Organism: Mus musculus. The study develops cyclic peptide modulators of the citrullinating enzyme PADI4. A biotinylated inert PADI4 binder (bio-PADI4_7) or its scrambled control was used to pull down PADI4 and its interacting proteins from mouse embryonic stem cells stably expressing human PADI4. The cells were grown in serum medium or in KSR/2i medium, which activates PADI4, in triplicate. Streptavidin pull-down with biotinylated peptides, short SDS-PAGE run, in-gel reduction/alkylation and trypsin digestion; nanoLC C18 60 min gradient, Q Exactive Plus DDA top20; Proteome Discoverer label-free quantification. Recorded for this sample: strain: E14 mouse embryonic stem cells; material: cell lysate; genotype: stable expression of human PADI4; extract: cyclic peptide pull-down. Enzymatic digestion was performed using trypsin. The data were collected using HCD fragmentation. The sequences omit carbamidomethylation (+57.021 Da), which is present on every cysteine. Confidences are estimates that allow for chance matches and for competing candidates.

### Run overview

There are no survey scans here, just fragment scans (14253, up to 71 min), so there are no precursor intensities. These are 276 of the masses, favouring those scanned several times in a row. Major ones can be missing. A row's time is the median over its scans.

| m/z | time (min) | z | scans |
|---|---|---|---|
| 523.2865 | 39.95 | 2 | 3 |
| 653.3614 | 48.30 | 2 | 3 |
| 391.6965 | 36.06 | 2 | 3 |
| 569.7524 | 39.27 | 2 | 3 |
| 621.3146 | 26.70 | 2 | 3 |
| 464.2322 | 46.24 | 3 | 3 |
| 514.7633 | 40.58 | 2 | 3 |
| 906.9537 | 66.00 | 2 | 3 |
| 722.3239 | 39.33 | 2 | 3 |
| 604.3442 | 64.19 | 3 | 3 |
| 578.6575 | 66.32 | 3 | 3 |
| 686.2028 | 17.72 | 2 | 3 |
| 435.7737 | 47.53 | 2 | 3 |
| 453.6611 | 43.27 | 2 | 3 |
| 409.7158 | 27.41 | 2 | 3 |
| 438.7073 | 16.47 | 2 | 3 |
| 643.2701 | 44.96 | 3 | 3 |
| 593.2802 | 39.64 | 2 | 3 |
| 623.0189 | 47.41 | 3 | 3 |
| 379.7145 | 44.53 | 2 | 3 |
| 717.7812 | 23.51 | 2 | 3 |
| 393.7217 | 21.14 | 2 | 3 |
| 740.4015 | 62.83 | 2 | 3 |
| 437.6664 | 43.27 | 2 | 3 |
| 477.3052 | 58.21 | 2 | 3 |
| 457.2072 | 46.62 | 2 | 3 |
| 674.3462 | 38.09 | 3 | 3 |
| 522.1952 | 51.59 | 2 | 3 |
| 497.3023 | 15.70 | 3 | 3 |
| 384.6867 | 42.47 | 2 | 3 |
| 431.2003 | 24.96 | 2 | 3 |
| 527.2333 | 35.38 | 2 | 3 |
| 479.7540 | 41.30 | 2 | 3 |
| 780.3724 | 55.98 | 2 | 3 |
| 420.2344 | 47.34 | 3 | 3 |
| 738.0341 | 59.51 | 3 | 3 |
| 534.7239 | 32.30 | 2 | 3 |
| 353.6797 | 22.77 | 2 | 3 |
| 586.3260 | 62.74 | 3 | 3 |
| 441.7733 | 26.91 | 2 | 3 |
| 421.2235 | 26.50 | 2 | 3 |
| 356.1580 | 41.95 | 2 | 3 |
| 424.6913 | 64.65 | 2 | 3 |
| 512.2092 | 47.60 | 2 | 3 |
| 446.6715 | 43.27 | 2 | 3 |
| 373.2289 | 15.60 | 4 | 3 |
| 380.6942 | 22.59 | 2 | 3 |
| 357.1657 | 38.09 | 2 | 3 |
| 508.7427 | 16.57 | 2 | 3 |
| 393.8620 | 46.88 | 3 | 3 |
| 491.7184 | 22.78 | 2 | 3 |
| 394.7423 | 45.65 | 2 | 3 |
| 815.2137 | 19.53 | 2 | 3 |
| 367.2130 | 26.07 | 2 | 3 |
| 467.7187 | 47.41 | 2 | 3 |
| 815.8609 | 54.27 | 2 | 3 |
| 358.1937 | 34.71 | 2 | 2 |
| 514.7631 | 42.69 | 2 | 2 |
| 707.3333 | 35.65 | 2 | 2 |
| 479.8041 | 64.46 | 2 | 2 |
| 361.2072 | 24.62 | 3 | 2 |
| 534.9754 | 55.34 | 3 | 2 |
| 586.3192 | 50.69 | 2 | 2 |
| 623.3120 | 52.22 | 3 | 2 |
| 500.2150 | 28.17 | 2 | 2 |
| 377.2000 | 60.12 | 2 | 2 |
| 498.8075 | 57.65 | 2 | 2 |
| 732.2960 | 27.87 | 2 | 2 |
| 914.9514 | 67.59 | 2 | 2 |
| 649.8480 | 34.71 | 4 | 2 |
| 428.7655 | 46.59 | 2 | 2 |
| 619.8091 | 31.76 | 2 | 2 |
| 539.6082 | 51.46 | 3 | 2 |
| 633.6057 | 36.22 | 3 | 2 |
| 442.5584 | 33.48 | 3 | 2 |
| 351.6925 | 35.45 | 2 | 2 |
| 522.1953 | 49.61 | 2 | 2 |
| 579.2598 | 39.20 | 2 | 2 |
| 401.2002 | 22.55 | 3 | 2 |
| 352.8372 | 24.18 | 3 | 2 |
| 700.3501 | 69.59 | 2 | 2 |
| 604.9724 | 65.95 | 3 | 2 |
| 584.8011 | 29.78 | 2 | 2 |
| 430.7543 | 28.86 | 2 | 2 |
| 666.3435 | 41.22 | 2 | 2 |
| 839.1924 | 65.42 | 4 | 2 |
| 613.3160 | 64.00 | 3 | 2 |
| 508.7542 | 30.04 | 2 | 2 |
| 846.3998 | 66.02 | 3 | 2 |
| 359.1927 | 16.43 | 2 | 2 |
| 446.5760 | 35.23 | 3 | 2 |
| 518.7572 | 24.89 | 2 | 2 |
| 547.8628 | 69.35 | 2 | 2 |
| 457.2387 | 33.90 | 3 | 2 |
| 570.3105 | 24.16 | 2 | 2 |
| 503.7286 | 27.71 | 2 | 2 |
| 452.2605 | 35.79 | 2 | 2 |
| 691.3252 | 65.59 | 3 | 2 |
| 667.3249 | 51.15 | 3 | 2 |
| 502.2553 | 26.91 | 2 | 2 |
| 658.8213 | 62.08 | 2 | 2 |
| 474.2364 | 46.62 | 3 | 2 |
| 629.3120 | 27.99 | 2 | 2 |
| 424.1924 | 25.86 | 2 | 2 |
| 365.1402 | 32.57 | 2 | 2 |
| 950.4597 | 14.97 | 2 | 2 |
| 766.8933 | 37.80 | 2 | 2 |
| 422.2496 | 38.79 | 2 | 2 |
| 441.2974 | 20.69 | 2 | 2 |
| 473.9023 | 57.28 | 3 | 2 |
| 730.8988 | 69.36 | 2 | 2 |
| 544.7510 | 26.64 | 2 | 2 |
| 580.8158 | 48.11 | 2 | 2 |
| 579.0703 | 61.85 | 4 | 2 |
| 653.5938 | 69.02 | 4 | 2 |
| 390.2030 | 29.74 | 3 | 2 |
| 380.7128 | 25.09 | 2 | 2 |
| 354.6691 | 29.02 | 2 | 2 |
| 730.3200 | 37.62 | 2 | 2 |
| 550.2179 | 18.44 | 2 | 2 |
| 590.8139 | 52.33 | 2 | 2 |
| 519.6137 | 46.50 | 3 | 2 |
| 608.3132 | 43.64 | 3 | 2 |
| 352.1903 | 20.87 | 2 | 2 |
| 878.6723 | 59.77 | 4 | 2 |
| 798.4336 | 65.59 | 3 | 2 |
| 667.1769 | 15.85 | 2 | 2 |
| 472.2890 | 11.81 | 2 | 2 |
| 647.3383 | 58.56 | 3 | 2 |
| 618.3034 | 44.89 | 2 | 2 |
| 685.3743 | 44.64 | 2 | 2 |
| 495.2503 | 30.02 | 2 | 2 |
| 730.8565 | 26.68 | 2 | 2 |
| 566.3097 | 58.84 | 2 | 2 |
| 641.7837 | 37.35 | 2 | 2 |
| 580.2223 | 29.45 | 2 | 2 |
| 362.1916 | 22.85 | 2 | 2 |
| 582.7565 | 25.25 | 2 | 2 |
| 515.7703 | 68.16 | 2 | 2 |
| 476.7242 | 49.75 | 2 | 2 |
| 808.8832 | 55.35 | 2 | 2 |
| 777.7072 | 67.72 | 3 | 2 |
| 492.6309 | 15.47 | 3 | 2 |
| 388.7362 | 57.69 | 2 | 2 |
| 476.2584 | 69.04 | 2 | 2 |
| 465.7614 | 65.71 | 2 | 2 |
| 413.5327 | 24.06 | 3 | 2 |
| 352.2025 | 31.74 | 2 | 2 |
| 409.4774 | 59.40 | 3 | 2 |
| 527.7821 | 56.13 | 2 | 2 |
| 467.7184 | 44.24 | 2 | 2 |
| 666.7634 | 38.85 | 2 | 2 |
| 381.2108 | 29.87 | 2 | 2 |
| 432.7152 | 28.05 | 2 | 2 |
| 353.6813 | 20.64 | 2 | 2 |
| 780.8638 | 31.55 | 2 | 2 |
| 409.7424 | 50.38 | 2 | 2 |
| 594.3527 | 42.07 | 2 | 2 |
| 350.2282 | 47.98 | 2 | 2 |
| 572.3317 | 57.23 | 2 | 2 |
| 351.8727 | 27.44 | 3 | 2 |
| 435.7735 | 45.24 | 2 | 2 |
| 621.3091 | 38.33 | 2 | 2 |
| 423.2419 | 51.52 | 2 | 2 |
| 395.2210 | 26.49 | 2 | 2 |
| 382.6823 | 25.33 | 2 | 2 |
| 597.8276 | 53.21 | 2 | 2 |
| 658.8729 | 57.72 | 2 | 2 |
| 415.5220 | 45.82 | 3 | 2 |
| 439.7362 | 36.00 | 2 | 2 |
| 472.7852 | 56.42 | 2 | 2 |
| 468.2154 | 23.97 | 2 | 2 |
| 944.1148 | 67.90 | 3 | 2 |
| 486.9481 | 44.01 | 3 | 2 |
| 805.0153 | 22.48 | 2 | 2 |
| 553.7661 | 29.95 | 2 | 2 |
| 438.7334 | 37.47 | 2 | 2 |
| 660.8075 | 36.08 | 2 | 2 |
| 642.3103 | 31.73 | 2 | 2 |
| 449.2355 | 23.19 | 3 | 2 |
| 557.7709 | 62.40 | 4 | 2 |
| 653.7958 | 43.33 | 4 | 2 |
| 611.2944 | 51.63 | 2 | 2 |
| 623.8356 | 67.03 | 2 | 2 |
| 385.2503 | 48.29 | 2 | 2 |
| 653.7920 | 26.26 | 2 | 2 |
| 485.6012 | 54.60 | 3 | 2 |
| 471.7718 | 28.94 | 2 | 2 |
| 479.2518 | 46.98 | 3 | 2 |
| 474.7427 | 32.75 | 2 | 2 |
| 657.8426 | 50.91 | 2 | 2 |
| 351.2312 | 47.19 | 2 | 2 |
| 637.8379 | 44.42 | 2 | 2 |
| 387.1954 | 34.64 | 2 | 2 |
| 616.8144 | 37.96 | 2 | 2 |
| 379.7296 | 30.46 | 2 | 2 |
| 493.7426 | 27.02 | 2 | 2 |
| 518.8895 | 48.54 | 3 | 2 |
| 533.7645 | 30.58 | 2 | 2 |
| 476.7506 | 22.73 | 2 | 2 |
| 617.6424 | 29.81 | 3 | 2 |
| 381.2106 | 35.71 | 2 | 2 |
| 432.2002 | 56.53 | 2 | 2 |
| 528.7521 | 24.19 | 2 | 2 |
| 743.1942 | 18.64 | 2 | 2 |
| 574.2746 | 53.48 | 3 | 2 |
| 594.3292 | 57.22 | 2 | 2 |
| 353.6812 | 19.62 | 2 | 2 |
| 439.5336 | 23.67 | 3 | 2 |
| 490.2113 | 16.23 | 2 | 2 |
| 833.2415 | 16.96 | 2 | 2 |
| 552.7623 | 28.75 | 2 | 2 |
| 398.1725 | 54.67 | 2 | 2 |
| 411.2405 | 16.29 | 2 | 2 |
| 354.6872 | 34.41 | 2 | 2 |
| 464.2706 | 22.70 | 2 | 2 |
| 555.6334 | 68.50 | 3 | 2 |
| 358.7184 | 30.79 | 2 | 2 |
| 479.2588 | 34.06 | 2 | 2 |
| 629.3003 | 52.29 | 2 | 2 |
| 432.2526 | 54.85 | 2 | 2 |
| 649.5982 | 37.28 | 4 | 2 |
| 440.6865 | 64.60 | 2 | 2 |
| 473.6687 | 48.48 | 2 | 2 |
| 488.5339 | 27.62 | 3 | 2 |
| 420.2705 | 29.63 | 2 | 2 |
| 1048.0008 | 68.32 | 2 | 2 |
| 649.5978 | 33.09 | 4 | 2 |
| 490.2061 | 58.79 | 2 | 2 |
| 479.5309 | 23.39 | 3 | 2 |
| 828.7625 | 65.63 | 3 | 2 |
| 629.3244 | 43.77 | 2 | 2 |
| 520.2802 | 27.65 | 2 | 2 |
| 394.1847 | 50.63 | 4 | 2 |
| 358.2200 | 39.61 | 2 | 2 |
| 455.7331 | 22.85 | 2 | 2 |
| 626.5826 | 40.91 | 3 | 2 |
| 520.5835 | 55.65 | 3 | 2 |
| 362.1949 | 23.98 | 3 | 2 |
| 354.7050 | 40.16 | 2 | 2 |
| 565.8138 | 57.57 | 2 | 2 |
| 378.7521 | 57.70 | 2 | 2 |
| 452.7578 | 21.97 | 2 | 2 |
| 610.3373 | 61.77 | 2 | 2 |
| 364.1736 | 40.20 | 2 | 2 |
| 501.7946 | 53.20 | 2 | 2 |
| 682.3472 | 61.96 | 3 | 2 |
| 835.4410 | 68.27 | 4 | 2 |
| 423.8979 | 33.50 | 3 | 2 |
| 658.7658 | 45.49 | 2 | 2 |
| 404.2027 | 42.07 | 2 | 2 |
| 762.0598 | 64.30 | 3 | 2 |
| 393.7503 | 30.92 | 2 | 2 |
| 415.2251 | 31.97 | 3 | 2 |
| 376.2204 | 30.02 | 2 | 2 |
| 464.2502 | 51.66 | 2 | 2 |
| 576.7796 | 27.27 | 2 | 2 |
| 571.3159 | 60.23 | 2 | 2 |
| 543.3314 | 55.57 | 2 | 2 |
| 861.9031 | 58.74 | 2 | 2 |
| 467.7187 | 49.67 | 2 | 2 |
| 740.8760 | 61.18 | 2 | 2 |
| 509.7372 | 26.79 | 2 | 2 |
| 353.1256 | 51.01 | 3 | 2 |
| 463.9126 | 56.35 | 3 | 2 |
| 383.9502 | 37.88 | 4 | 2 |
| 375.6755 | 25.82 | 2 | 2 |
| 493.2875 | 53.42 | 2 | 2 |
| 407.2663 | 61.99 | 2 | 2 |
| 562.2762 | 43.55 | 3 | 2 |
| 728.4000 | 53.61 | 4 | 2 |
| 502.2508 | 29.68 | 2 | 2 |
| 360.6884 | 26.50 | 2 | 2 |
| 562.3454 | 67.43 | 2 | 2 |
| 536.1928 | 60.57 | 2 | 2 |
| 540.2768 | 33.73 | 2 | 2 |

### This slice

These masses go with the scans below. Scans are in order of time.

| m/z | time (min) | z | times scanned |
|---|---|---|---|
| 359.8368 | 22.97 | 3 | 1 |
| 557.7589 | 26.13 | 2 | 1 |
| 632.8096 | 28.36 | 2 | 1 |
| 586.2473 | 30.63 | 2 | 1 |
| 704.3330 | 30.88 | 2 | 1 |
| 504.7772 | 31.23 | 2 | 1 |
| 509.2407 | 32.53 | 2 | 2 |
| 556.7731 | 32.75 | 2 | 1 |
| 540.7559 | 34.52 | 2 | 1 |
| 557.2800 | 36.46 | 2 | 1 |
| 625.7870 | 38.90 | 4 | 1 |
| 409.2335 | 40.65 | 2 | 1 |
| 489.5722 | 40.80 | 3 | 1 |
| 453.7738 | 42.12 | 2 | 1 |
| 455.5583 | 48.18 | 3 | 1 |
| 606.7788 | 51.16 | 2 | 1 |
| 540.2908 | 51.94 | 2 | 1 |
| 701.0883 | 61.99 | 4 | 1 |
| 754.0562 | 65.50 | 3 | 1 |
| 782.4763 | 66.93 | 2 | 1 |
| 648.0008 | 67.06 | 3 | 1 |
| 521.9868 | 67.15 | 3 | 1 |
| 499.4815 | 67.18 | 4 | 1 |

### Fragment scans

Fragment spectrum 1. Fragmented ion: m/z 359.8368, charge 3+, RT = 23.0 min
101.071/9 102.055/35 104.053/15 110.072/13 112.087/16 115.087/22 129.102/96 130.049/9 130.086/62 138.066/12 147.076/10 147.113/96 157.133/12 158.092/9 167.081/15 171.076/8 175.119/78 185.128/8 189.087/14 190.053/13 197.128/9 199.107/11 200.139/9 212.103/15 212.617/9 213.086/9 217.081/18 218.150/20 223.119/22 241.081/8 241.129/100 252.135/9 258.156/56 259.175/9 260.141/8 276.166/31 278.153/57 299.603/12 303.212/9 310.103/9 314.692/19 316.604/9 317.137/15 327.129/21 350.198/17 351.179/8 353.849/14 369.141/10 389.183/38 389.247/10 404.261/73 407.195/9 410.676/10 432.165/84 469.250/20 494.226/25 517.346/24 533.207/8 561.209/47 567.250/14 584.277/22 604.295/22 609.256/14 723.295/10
Ions assigned: y1 +K at 147.113; y2 +M at 278.153; y3 +E at 407.195; y4 +S at 494.226; y5 +D at 609.256; y6 +N at 723.295; y7++ +P at 410.676; b2 +TR at 258.156; b4 +PN at 469.250; b5 +D at 584.277; y1-H2O at 129.102; y1-NH3 at 130.086; y2-H2O at 260.141; y3-H2O at 389.183; b2-NH3 at 241.129; b5-NH3 at 567.250; internal-PND at 327.129; immonium E at 102.055; immonium M at 104.053; immonium R-NH3 at 112.087
Putative peptide: TRPNDSEMK
Probability correct: 99%
Apparently also in the isolation window: RCDELTRK, 3+, precursor 359.85. Ions: y2 at 303.212; b2 at 317.137; y3 at 404.261; b3 at 432.165; y4 at 517.346; b4 at 561.209

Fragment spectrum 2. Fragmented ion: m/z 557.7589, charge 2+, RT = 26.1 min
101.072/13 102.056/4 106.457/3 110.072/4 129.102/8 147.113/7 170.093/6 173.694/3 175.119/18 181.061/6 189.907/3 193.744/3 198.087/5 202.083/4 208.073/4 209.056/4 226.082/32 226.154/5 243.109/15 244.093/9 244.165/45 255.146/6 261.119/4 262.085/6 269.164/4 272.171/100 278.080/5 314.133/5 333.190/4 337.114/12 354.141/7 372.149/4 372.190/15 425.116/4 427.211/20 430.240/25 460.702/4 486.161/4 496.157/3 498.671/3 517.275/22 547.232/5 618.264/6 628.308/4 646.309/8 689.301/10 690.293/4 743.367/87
Ions assigned: y1 +R at 175.119; y3 +SA at 333.190; y4 +P at 430.240; y5 +S at 517.275; y6 +E at 646.309; y7 +P at 743.367; y7++ at 372.190; b2 +EN at 244.093; b3 +Q at 372.149; y6-H2O at 628.308; y8-H2O++ at 427.211; b2-H2O at 226.082; b3-H2O at 354.141; a1 at 102.056; internal-NQ at 243.109; internal-PES at 314.133; immonium Q at 101.072
Putative peptide: ENQPESPSAR
Probability correct: 99%

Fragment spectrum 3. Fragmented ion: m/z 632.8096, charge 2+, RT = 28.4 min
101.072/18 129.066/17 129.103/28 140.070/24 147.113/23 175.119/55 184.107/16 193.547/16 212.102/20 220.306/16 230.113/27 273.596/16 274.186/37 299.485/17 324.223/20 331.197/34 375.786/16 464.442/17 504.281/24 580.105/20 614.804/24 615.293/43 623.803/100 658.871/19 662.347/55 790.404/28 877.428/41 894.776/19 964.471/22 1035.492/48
Ions assigned: y1 +R at 175.119; y2 +V at 274.186; y4 +TE at 504.281; y6 +SA at 662.347; y7 +Q at 790.404; y8 +S at 877.428; y9 +S at 964.471; y10 +A at 1035.492; b2 +QT at 230.113; b2-H2O at 212.102; a1 at 101.072; precursor-H2O++ at 623.803
Putative peptide: QTASSQSATEVR
Probability correct: 99%

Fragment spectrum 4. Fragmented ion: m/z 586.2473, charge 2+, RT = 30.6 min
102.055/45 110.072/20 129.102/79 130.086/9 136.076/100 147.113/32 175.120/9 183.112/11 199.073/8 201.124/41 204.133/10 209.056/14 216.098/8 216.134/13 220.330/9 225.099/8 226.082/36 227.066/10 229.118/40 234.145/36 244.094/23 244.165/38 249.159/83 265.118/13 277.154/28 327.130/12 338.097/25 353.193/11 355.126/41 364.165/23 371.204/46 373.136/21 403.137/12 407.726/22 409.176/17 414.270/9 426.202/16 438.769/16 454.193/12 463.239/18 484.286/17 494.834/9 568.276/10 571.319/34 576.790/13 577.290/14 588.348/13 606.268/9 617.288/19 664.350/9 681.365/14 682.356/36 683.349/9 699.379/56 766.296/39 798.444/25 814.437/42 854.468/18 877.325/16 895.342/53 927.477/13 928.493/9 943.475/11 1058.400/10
Ions assigned: y1 +K at 147.113; y2 +G at 204.133; y3 +C at 364.165; y5 +NQ at 606.268; y6 +C at 766.296; y7 +E at 895.342; y8 +Y at 1058.400; b2 +LY at 277.154; y1-H2O at 129.102; y1-NH3 at 130.086; y7-H2O at 877.325; a2 at 249.159; internal-CNQ at 403.137; immonium E at 102.055; immonium Y at 136.076
Putative peptide: LYECNQCGK
Probability correct: 50%
Alternative assignments: IYECNQCGK (prob. 50%)
Apparently also in the isolation window: ENEVQSLHSK, 2+, precursor 585.79. Ions: y2 at 234.145; b2 at 244.094; y3 at 371.204; b3 at 373.136; y4 at 484.286; y5 at 571.319; y6 at 699.379; y7 at 798.444

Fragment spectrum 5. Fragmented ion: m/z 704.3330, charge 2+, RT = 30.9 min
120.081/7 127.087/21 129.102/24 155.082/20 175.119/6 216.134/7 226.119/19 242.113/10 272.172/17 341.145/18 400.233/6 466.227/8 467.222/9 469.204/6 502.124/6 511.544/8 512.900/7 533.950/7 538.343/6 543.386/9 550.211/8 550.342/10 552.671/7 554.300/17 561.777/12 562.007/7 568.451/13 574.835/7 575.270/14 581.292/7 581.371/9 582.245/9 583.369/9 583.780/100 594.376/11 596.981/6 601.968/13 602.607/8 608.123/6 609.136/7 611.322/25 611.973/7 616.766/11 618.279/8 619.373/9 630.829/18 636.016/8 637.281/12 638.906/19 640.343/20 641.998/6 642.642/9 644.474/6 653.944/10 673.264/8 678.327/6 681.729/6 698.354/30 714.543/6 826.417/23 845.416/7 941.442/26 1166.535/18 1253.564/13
Ions assigned: y1 +R at 175.119; y2 +P at 272.172; y4 +GA at 400.233; y6 +PG at 554.300; y7 +G at 611.322; y8 +S at 698.354; y9 +Q at 826.417; y10 +D at 941.442; y12 +PQ at 1166.535; y12++ at 583.780; y13 +S at 1253.564; b2 +GP at 155.082; b3 +S at 242.113; b5 +PQ at 467.222; b6 +D at 582.245; y12-NH3++ at 575.270; y13-H2O++ at 618.279; a2 at 127.087; internal-PQ at 226.119; internal-PQD at 341.145; internal-PQDQ at 469.204
Putative peptide: GPSPQDQSGPGGAPR
Probability correct: 99%

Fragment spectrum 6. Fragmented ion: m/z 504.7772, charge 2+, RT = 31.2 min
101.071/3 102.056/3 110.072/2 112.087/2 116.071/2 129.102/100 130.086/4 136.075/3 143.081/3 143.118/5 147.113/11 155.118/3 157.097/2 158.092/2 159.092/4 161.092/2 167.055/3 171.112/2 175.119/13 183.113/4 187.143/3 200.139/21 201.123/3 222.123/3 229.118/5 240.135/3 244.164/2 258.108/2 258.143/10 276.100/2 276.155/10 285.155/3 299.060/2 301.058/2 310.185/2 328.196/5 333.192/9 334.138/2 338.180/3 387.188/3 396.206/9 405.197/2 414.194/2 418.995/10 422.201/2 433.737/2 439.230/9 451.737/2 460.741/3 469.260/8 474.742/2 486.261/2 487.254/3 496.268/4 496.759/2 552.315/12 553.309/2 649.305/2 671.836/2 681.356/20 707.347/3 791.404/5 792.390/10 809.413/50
Ions assigned: y1 +R at 175.119; y2 +Y at 338.180; y3 +T at 439.230; y4 +I at 552.315; y5 +E at 681.356; y6 +Q at 809.413; y7++ +K at 469.260; b2 +AK at 200.139; b3 +Q at 328.196; y1-NH3 at 158.092; y3-NH3 at 422.201; y6-H2O at 791.404; y6-NH3 at 792.390; y6-H2O++ at 396.206; y7-NH3++ at 460.741; b2-NH3 at 183.113; b3-H2O at 310.185; precursor-NH3++ at 496.268; internal-QE at 258.108; immonium Q at 101.071; immonium E at 102.056; immonium R-NH3 at 112.087; immonium Y at 136.075
Putative peptide: AKQEITYR
Probability correct: 99%

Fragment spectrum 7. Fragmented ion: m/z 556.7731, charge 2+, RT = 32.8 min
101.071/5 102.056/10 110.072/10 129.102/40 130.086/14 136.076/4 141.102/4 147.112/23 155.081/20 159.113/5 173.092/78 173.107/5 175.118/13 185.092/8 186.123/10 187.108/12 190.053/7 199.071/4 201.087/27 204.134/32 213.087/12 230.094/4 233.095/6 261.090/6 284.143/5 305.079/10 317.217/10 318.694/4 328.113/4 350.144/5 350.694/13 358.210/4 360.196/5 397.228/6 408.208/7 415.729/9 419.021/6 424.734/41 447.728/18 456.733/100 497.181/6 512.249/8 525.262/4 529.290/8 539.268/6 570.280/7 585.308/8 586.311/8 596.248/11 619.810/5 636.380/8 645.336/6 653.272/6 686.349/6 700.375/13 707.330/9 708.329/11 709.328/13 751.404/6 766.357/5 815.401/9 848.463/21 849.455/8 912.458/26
Ions assigned: y1 +K at 147.112; y2 +G at 204.134; y3 +L at 317.217; y6 +HM[Oxidation]V at 700.375; y6++ at 350.694; y7 +D at 815.401; y7++ at 408.208; y8 +P at 912.458; y8++ at 456.733; b2 +AE at 201.087; y1-H2O at 129.102; y1-NH3 at 130.086; y2-H2O at 186.123; y2-NH3 at 187.108; y6-CH4SO at 636.380; y6-CH4SO++ at 318.694; y7-CH4SO at 751.404; y8-CH4SO at 848.463; y8-CH4SO++ at 424.734; y8-H2O++ at 447.728; y9-H2O++ at 512.249; a2 at 173.092; internal-PD-CO at 185.092; internal-PD at 213.087; internal-PDH at 350.144; internal-M[Oxidation]VL at 360.196; internal-PDHM[Oxidation] at 497.181; internal-PDHM[Oxidation]V at 596.248; internal-PDHM[Oxidation]VL at 709.328; immonium E at 102.056; immonium H at 110.072
Putative peptide: AEPDHM[Oxidation]VLGK
Probability correct: 99%

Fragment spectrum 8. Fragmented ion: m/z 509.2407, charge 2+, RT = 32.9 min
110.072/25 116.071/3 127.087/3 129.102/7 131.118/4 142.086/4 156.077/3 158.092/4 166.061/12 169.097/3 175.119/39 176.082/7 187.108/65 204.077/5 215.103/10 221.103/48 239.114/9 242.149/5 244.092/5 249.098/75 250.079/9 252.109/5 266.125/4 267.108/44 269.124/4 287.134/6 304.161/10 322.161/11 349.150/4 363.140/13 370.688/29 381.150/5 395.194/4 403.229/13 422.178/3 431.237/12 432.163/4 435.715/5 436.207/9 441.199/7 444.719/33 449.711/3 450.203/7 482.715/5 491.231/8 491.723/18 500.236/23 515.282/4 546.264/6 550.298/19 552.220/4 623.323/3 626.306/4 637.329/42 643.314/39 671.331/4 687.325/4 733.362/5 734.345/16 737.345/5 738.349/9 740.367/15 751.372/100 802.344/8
Ions assigned: nothing assigned
Putative peptide: unidentified

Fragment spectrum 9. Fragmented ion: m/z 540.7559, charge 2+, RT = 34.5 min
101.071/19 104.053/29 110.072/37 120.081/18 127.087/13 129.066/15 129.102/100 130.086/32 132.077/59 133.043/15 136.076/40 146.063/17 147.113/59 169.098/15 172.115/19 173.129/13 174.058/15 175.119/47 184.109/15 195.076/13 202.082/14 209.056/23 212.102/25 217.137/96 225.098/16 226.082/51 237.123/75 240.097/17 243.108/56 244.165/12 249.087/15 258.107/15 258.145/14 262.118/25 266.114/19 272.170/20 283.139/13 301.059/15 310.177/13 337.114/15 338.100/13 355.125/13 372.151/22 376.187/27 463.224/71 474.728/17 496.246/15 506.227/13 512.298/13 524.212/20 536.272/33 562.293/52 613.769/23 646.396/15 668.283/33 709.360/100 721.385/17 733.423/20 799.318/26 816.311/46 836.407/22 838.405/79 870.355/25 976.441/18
Ions assigned: y1 +R at 175.119; y4 +SNS at 463.224; y5 +V at 562.293; y6 +F at 709.360; y7 +E at 838.405; b2 +NQ at 243.108; b3 +E at 372.151; y8-H2O++ at 474.728; b2-H2O at 225.098; b2-NH3 at 226.082; b3-NH3 at 355.125; internal-EFV at 376.187; immonium Q at 101.071; immonium F at 120.081
Putative peptide: NQEFVSNSR
Probability correct: 99%

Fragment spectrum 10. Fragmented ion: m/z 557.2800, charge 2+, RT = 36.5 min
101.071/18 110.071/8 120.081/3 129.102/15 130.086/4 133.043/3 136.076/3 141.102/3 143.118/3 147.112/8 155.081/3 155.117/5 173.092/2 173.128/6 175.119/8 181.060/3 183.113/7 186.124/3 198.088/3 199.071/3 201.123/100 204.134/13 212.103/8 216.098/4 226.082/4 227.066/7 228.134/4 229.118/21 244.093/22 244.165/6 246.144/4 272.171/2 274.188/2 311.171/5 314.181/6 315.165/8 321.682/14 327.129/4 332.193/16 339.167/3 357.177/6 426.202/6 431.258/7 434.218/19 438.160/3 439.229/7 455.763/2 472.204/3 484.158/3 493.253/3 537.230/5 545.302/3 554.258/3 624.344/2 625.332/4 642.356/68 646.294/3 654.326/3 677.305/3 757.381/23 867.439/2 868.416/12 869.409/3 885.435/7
Ions assigned: y1 +K at 147.112; y2 +G at 204.134; y3 +Q at 332.193; y4 +V at 431.258; y5 +N at 545.302; y6 +P at 642.356; y6++ at 321.682; y7 +D at 757.381; y8 +Q at 885.435; b2 +DL at 229.118; b3 +Q at 357.177; b4 +D at 472.204; y1-H2O at 129.102; y1-NH3 at 130.086; y2-H2O at 186.124; y3-H2O at 314.181; y3-NH3 at 315.165; y6-NH3 at 625.332; y8-H2O at 867.439; y8-NH3 at 868.416; y8-H2O++ at 434.218; b3-H2O at 339.167; a2 at 201.123; internal-PN at 212.103; internal-QD-CO at 216.098; internal-VQ at 228.134; internal-QD at 244.093; internal-PNV at 311.171; internal-DPN at 327.129; internal-PNVQ at 439.229; immonium Q at 101.071
Putative peptide: DLQDPNVQGK
Probability correct: 99%

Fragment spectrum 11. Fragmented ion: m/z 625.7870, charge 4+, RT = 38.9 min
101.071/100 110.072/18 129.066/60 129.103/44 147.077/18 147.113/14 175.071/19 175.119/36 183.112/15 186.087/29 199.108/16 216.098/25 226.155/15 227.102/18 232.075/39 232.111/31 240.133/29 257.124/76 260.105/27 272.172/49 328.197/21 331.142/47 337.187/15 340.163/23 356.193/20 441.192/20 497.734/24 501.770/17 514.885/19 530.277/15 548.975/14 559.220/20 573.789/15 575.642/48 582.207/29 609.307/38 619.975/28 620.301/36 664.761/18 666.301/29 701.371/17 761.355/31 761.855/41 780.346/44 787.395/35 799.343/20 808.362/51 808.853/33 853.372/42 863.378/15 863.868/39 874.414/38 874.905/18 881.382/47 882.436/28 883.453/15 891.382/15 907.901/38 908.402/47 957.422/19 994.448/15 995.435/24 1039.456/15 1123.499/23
Ions assigned: y1 +R at 175.119; y4 +CCS at 582.207; y7 +GTI at 853.372; y9 +SV at 1039.456; y15++ at 808.362; y17++ +AQ at 907.901; y18++ +V at 957.422; b2 +AG at 129.066; b3 +Q at 257.124; b4 +V at 356.193; y15-H2O++ at 799.343; y16-H2O++ at 863.378; y16-NH3++ at 863.868; a2 at 101.071; a4 at 328.197; internal-VAC at 331.142; immonium H at 110.072; y17++ 13C at 908.402
Putative peptide: AGQVACVAQGSGHTHSVGTICCSR
Probability correct: 90%

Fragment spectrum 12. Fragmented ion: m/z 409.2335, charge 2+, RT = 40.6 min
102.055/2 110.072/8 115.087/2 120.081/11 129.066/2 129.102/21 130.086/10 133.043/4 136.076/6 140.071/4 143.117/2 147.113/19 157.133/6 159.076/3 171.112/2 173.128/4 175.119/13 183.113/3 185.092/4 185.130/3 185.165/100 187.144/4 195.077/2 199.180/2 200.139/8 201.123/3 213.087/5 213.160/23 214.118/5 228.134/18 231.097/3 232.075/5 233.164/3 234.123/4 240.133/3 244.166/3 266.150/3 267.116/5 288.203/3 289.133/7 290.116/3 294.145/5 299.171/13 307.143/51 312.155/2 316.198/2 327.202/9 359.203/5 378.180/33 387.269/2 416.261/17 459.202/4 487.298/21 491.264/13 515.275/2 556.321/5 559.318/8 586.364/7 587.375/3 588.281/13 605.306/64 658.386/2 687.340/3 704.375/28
Ions assigned: y1 +K at 147.113; y2 +C at 307.143; y3 +A at 378.180; y4 +L at 491.264; y5 +N at 605.306; y6 +V at 704.375; b2 +IV at 213.160; b3 +N at 327.202; y1-H2O at 129.102; y1-NH3 at 130.086; y2-H2O at 289.133; y2-NH3 at 290.116; y5-NH3 at 588.281; a2 at 185.165; internal-NL-CO at 200.139; internal-VN at 214.118; internal-NL at 228.134; internal-AC at 232.075; internal-NLA at 299.171; internal-NLAC at 459.202; immonium C(cam) at 133.043
Putative peptide: IVNLACK
Probability correct: 99%

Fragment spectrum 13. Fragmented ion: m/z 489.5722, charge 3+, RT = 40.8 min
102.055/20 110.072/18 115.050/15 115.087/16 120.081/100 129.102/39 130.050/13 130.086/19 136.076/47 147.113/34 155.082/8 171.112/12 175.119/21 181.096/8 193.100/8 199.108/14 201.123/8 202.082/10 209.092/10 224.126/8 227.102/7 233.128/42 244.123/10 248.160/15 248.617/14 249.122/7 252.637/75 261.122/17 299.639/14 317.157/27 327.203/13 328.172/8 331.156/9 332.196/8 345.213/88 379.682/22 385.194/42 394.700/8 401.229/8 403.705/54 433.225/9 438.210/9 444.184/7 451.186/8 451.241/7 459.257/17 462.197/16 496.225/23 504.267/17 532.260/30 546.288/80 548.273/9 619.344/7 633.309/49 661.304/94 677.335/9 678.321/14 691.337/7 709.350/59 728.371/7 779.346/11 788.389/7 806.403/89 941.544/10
Ions assigned: y1 +K at 147.113; y2 +T at 248.160; y3 +P at 345.213; y4 +N at 459.257; y5 +S at 546.288; y6 +Y at 709.350; y7 +P at 806.403; y7++ at 403.705; b2 +GG at 115.050; b4 +NR at 385.194; b4++ at 193.100; b5 +F at 532.260; b6 +E at 661.304; b6++ at 331.156; b7++ +P at 379.682; y1-H2O at 129.102; y1-NH3 at 130.086; y3-H2O at 327.203; y6-H2O at 691.337; y7-H2O at 788.389; y7-H2O++ at 394.700; a5 at 504.267; a6 at 633.309; internal-PT-CO at 171.112; internal-PT-H2O at 181.096; internal-PT at 199.108; internal-SN at 202.082; internal-EP-H2O at 209.092; internal-EP at 227.102; internal-PY-CO at 233.128; internal-PY at 261.122; internal-GNR at 328.172; internal-PYSN at 462.197; immonium E at 102.055; immonium F at 120.081; immonium Y at 136.076
Putative peptide: GGNRFEPYSNPTK
Probability correct: 99%

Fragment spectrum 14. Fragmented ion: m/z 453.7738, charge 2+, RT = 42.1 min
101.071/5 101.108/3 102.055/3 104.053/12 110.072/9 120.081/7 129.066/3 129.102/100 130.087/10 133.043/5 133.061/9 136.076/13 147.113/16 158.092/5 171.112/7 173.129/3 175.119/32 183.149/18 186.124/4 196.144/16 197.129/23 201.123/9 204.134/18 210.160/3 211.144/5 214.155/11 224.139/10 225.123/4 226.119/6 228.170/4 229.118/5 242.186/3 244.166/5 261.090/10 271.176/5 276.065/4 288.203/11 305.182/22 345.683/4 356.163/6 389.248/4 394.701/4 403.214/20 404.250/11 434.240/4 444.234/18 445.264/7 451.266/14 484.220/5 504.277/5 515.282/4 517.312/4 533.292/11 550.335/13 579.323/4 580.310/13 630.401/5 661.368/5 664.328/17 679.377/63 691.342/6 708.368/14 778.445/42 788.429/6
Ions assigned: y1 +R at 175.119; y2 +L at 288.203; y3 +Y at 451.266; y4 +V at 550.335; y5 +E at 679.377; y6 +V at 778.445; b2 +KV at 228.170; y1-NH3 at 158.092; y2-NH3 at 271.176; y3-NH3 at 434.240; y5-H2O at 661.368; b2-H2O at 210.160; b2-NH3 at 211.144; a1 at 101.108; precursor-NH3++ at 445.264; immonium E at 102.055; immonium Y at 136.076
Putative peptide: KVEVYLR
Probability correct: 99%

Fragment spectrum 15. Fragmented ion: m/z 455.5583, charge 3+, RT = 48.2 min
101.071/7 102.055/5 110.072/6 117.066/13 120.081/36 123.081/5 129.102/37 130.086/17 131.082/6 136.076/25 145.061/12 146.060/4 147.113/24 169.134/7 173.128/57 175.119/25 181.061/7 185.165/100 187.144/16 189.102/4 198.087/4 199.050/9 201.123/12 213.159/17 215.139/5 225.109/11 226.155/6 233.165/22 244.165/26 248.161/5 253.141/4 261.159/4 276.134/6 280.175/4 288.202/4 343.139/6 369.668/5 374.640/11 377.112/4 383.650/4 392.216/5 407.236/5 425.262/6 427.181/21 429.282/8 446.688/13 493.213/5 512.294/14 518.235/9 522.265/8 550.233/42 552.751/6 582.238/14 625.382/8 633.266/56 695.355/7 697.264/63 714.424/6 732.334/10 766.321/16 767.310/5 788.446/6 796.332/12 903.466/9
Ions assigned: y1 +R at 175.119; y2 +I at 288.202; y3 +H at 425.262; y4 +S at 512.294; y5 +L at 625.382; y6 +Y at 788.446; y7 +D at 903.466; b2 +TV at 201.123; a2 at 173.128; immonium H at 110.072; immonium Y at 136.076
Putative peptide: TVNM[Oxidation]DYLSHIR
Probability correct: 99%

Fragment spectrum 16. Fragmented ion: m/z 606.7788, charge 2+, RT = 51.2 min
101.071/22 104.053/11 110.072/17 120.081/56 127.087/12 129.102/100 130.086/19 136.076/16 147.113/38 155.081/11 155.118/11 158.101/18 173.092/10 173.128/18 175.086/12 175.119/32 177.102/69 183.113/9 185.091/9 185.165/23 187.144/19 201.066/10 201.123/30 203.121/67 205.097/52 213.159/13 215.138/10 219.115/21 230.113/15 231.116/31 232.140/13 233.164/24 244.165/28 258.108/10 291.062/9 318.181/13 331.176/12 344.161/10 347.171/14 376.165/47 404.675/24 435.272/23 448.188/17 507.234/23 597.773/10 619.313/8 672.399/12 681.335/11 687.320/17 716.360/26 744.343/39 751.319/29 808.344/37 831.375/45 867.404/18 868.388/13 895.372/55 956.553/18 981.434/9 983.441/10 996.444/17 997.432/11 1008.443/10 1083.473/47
Ions assigned: y1 +R at 175.119; y5 at 507.234; y7 +PM[Oxidation] at 751.319; y7++ at 376.165; y8 +G at 808.344; y8++ at 404.675; y9 +S at 895.372; y9++ at 448.188; b2 +GF at 205.097; b3 +L at 318.181; y7-CH4SO at 687.320; y8-CH4SO at 744.343; y9-CH4SO at 831.375; a2 at 177.102; precursor-H2O++ at 597.773; immonium M at 104.053; immonium F at 120.081
Putative peptide: GFLSGPM[Oxidation]GSGMR
Probability correct: 98%

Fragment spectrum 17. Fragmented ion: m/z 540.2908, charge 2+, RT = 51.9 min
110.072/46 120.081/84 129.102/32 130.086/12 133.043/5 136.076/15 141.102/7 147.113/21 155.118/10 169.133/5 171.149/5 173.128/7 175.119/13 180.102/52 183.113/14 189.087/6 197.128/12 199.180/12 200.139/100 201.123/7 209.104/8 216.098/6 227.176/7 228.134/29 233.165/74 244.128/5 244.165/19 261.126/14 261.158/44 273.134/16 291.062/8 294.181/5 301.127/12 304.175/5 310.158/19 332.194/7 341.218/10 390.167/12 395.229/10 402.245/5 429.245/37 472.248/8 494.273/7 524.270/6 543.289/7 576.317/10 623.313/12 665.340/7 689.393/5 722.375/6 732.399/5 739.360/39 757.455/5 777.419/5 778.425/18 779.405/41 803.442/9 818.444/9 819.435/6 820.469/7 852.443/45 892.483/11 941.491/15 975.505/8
Ions assigned: y1 +K at 147.113; y2 +F at 294.181; y3 +T at 395.229; y4 +E at 524.270; y6 +SQ at 739.360; y7 +I at 852.443; b2 +NL at 228.134; b3 +I at 341.218; y1-H2O at 129.102; y1-NH3 at 130.086; a2 at 200.139; immonium F at 120.081
Putative peptide: NLISQETFK
Probability correct: 99%

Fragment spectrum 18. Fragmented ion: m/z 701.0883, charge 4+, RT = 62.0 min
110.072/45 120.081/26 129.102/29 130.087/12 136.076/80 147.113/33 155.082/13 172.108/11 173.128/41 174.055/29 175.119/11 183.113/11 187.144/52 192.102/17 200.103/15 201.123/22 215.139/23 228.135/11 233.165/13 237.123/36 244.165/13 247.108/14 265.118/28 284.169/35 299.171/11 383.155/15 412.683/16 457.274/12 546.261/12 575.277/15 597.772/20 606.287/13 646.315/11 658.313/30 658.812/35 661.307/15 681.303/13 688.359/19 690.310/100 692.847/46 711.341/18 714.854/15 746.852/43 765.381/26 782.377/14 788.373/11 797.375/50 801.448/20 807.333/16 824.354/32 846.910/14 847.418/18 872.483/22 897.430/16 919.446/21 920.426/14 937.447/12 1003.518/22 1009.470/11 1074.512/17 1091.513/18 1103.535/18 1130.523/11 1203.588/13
Ions assigned: y1 +K at 147.113; y2 +H at 284.169; y5 +TYY at 711.341; y6 +A at 782.377; y7 +H at 919.446; y10++ +AGM[Oxidation] at 597.772; y12++ +GQ at 690.310; y13++ +L at 746.852; y14++ +T at 797.375; y15++ +V at 846.910; y16++ +T at 897.430; b2 +YT at 265.118; b5 +LNN at 606.287; b6 +W[Dioxidation] at 824.354; b7 +L at 937.447; y1-H2O at 129.102; y1-NH3 at 130.087; y12-CH4SO++ at 658.313; y12-H2O++ at 681.303; y13-CH4SO++ at 714.854; y14-CH4SO++ at 765.381; y14-H2O++ at 788.373; b2-H2O at 247.108; b6-NH3 at 807.333; b7-NH3 at 920.426; b9-H2O at 1091.513; a2 at 237.123; internal-QA-CO at 172.108; internal-TV-CO at 173.128; internal-TV-H2O at 183.113; internal-TL-CO at 187.144; internal-QA at 200.103; internal-TV at 201.123; internal-TL at 215.139; internal-LN at 228.135; internal-LGQ at 299.171; immonium H at 110.072; immonium Y at 136.076; y12-CH4SO++ 13C at 658.812; y15++ 13C at 847.418
Putative peptide: YTLNNW[Dioxidation]LATVTLGQAGM[Oxidation]HATYYHK
Probability correct: 90%

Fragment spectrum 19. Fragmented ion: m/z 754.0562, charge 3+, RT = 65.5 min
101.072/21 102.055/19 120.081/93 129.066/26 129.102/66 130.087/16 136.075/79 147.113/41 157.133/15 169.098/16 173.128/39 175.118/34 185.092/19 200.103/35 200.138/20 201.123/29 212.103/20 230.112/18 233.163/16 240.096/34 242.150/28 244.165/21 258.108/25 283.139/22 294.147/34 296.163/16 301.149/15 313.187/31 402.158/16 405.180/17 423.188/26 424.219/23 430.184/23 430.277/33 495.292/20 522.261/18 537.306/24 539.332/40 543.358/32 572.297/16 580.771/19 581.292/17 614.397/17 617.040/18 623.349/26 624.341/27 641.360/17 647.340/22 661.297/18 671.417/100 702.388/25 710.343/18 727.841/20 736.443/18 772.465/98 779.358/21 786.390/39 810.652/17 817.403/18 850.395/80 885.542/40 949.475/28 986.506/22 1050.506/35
Ions assigned: y1 +K at 147.113; y2 +M[Oxidation] at 294.147; y3 +E at 423.188; y3++ at 212.103; y4 +V at 522.261; y6 +EQ at 779.358; y7 +A at 850.395; y8 +V at 949.475; y9 +T at 1050.506; b2 +QA at 200.103; b3 +L at 313.187; b6 +QLS at 641.360; y1-H2O at 129.102; y1-NH3 at 130.087; y3-H2O at 405.180; b3-NH3 at 296.163; b4-NH3 at 424.219; b5-NH3 at 537.306; b6-H2O at 623.349; b6-NH3 at 624.341; b7-H2O at 736.443; a1 at 101.072; internal-AQT-H2O at 283.139; internal-AQT at 301.149; immonium E at 102.055
Putative peptide: QALQLSIEQAQTVAEQVEM[Oxidation]K
Probability correct: 99%

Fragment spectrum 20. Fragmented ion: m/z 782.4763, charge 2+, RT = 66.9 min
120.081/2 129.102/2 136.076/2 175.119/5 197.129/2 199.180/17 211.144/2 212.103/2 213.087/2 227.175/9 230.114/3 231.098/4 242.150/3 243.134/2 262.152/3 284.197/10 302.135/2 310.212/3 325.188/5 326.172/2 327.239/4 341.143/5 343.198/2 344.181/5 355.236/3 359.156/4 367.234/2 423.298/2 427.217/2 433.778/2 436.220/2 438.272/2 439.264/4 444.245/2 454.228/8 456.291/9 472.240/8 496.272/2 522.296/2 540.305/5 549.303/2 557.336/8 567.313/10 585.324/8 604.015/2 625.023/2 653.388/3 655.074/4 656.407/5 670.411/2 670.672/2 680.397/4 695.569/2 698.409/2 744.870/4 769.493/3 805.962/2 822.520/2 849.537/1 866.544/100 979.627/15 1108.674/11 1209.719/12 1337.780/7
Ions assigned: y1 +R at 175.119; y4 +PAL at 456.291; y5 +T at 557.336; y6 +V at 656.407; y7 +I at 769.493; y8 +P at 866.544; y8++ at 433.778; y9 +L at 979.627; y11 +TE at 1209.719; y13 +GA at 1337.780; b2 +LL at 227.175; b3 +G at 284.197; b4 +A at 355.236; b6 +TE at 585.324; b7 +L at 698.409; b11 at 1108.674; y4-NH3 at 439.264; b5-H2O at 438.272; b6-H2O at 567.313; b7-H2O at 680.397; a2 at 199.180; a4 at 327.239; a7 at 670.411; internal-LP at 211.144; internal-GAT-H2O at 212.103; internal-TE-H2O at 213.087; internal-GAT at 230.114; internal-TE at 231.098; internal-LGA at 242.150; internal-EL at 243.134; internal-ATE at 302.135; internal-PIV at 310.212; internal-TEL-H2O at 326.172; internal-LGAT at 343.198; internal-TEL at 344.181; internal-GATE at 359.156; internal-LPIV at 423.298
Putative peptide: LLGATELPIVTPALR
Probability correct: 99%

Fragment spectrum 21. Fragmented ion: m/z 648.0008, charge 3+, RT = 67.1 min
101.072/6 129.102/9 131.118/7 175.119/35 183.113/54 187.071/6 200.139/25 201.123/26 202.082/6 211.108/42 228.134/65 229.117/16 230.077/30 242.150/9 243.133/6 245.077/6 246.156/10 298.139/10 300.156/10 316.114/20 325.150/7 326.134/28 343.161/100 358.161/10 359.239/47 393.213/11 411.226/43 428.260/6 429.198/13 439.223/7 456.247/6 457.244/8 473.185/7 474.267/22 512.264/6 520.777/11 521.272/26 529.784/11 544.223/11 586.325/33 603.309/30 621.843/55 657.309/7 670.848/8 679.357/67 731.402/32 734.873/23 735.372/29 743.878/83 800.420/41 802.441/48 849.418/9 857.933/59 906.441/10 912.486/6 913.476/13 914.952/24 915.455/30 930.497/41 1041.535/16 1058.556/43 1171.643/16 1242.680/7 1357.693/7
Ions assigned: y1 +R at 175.119; y2 +A at 246.156; y3 +L at 359.239; y4 +D at 474.267; y5 +E at 603.309; y6 +K at 731.402; y7 +A at 802.441; y8 +Q at 930.497; y9 +Q at 1058.556; y9++ at 529.784; y10 +L at 1171.643; y10++ at 586.325; y11 +A at 1242.680; y11++ at 621.843; y12++ +D at 679.357; y13++ +E at 743.878; y14++ +L at 800.420; y15++ +D at 857.933; y16++ +N at 914.952; b2 +LN at 228.134; b3 +D at 343.161; b4 +L at 456.247; b13++ at 734.873; y4-NH3 at 457.244; y7-NH3++ at 393.213; y8-H2O at 912.486; y8-NH3 at 913.476; y9-NH3 at 1041.535; y9-H2O++ at 520.777; y9-NH3++ at 521.272; y12-NH3++ at 670.848; y13-NH3++ at 735.372; y15-NH3++ at 849.418; y16-NH3++ at 906.441; b2-NH3 at 211.108; b3-H2O at 325.150; b3-NH3 at 326.134; b4-NH3 at 439.223; a2 at 200.139; internal-DA at 187.071; internal-DL-CO at 201.123; internal-ND-CO at 202.082; internal-DL at 229.117; internal-ND at 230.077; internal-LQ at 242.150; internal-LE at 243.133; internal-ED at 245.077; internal-DAL at 300.156; internal-EDA at 316.114; internal-DLE at 358.161; internal-LEDA at 429.198; internal-DLED at 473.185; immonium Q at 101.072; y16++ 13C at 915.455
Putative peptide: LNDLEDALQQAKEDLAR
Probability correct: 99%

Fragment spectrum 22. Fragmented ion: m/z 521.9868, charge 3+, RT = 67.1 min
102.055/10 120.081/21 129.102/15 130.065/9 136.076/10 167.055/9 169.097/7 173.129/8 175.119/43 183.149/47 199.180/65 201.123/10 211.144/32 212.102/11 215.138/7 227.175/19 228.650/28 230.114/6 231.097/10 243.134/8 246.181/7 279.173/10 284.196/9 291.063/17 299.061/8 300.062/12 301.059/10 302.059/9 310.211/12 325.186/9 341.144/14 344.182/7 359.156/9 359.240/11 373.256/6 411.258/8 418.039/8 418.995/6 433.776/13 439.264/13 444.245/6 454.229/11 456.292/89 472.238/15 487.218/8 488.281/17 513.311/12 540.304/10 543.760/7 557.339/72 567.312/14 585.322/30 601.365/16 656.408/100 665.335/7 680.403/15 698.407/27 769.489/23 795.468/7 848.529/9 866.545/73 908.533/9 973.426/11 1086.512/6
The same neutral mass as scan 20, in a different charge state and at about the same time. Shared peaks include scan 20's b7, y1, y4, y5, y6, y7, y8 and y8++.
Ions assigned: y1 +R at 175.119; y3 +AL at 359.240; y4 +P at 456.292; y4++ at 228.650; y5 +T at 557.339; y5++ at 279.173; y6 +V at 656.408; y7 +I at 769.489; y8 +P at 866.545; y8++ at 433.776; b2 +LL at 227.175; b3 +G at 284.196; b6 +ATE at 585.322; b7 +L at 698.407; y4-NH3 at 439.264; y8-H2O at 848.529; b6-H2O at 567.312; b7-H2O at 680.403; a2 at 199.180; internal-PA at 169.097; internal-VT-CO at 173.129; internal-LP-CO at 183.149; internal-VT at 201.123; internal-LP at 211.144; internal-GAT-H2O at 212.102; internal-EL-CO at 215.138; internal-GAT at 230.114; internal-TE at 231.097; internal-EL at 243.134; internal-PIV at 310.211; internal-TEL at 344.182; internal-GATE at 359.156; internal-PIVT at 411.258; immonium E at 102.055
Putative peptide: LLGATELPIVTPALR
Probability correct: 99%

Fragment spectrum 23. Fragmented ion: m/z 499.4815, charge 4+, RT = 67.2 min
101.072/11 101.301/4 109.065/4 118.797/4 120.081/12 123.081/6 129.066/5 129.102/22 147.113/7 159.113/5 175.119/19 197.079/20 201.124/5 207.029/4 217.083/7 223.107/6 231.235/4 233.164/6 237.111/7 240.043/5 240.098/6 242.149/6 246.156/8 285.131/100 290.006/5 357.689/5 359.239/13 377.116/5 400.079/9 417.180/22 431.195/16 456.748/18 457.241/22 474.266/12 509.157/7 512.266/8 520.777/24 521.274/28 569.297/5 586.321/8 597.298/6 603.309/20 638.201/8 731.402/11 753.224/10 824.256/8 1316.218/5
Relative to scan 21, this peptide measures about 52.92 Da heavier. Recurring here: that scan's y1, y2, y3, y4, y5, y6 and y10++. Moved by the same mass: that scan's b4 to 509.157.
Ions assigned: y1 +R at 175.119; y2 +A at 246.156; y3 +L at 359.239; y4 +D at 474.266; y5 +E at 603.309; y6 +K at 731.402; y10++ at 586.321; b4 at 509.157; b5 +E at 638.201; b6 +D at 753.224; b7 +A at 824.256; y4-NH3 at 457.241; y6-NH3++ at 357.689; y8-H2O++ at 456.748; y9-H2O++ at 520.777; y9-NH3++ at 521.274; immonium Q at 101.072
Putative peptide: LNDLEDALQQAKEDLAR plus an iron(III) ion in place of three protons (+52.911 Da), site not determined
Probability correct: 90%

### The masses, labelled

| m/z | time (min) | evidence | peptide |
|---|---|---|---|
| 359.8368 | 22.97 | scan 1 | TRPNDSEMK |
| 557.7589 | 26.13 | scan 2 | ENQPESPSAR |
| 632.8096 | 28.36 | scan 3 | QTASSQSATEVR |
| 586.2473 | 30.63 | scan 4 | LYECNQCGK (I or L uncertain) |
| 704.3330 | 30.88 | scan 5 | GPSPQDQSGPGGAPR |
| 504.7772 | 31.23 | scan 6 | AKQEITYR |
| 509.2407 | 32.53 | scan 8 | unassigned |
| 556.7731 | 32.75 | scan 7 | AEPDHM[Oxidation]VLGK |
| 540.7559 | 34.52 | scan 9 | NQEFVSNSR |
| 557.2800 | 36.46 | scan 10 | DLQDPNVQGK |
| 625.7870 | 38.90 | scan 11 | AGQVACVAQGSGHTHSVGTICCSR |
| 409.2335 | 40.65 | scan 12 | IVNLACK |
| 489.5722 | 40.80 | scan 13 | GGNRFEPYSNPTK |
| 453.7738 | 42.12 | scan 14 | KVEVYLR |
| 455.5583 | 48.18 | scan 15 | TVNM[Oxidation]DYLSHIR |
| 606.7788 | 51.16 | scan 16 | GFLSGPM[Oxidation]GSGMR |
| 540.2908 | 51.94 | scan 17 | NLISQETFK |
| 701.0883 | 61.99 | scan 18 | YTLNNW[Dioxidation]LATVTLGQAGM[Oxidation]HATYYHK |
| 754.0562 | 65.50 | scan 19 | QALQLSIEQAQTVAEQVEM[Oxidation]K |
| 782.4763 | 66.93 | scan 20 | LLGATELPIVTPALR |
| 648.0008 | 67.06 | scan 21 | LNDLEDALQQAKEDLAR |
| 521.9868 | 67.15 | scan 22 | LLGATELPIVTPALR |
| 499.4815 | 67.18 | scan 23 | LNDLEDALQQAKEDLAR + an iron(III) ion in place of three protons (+52.911 Da) (site open) |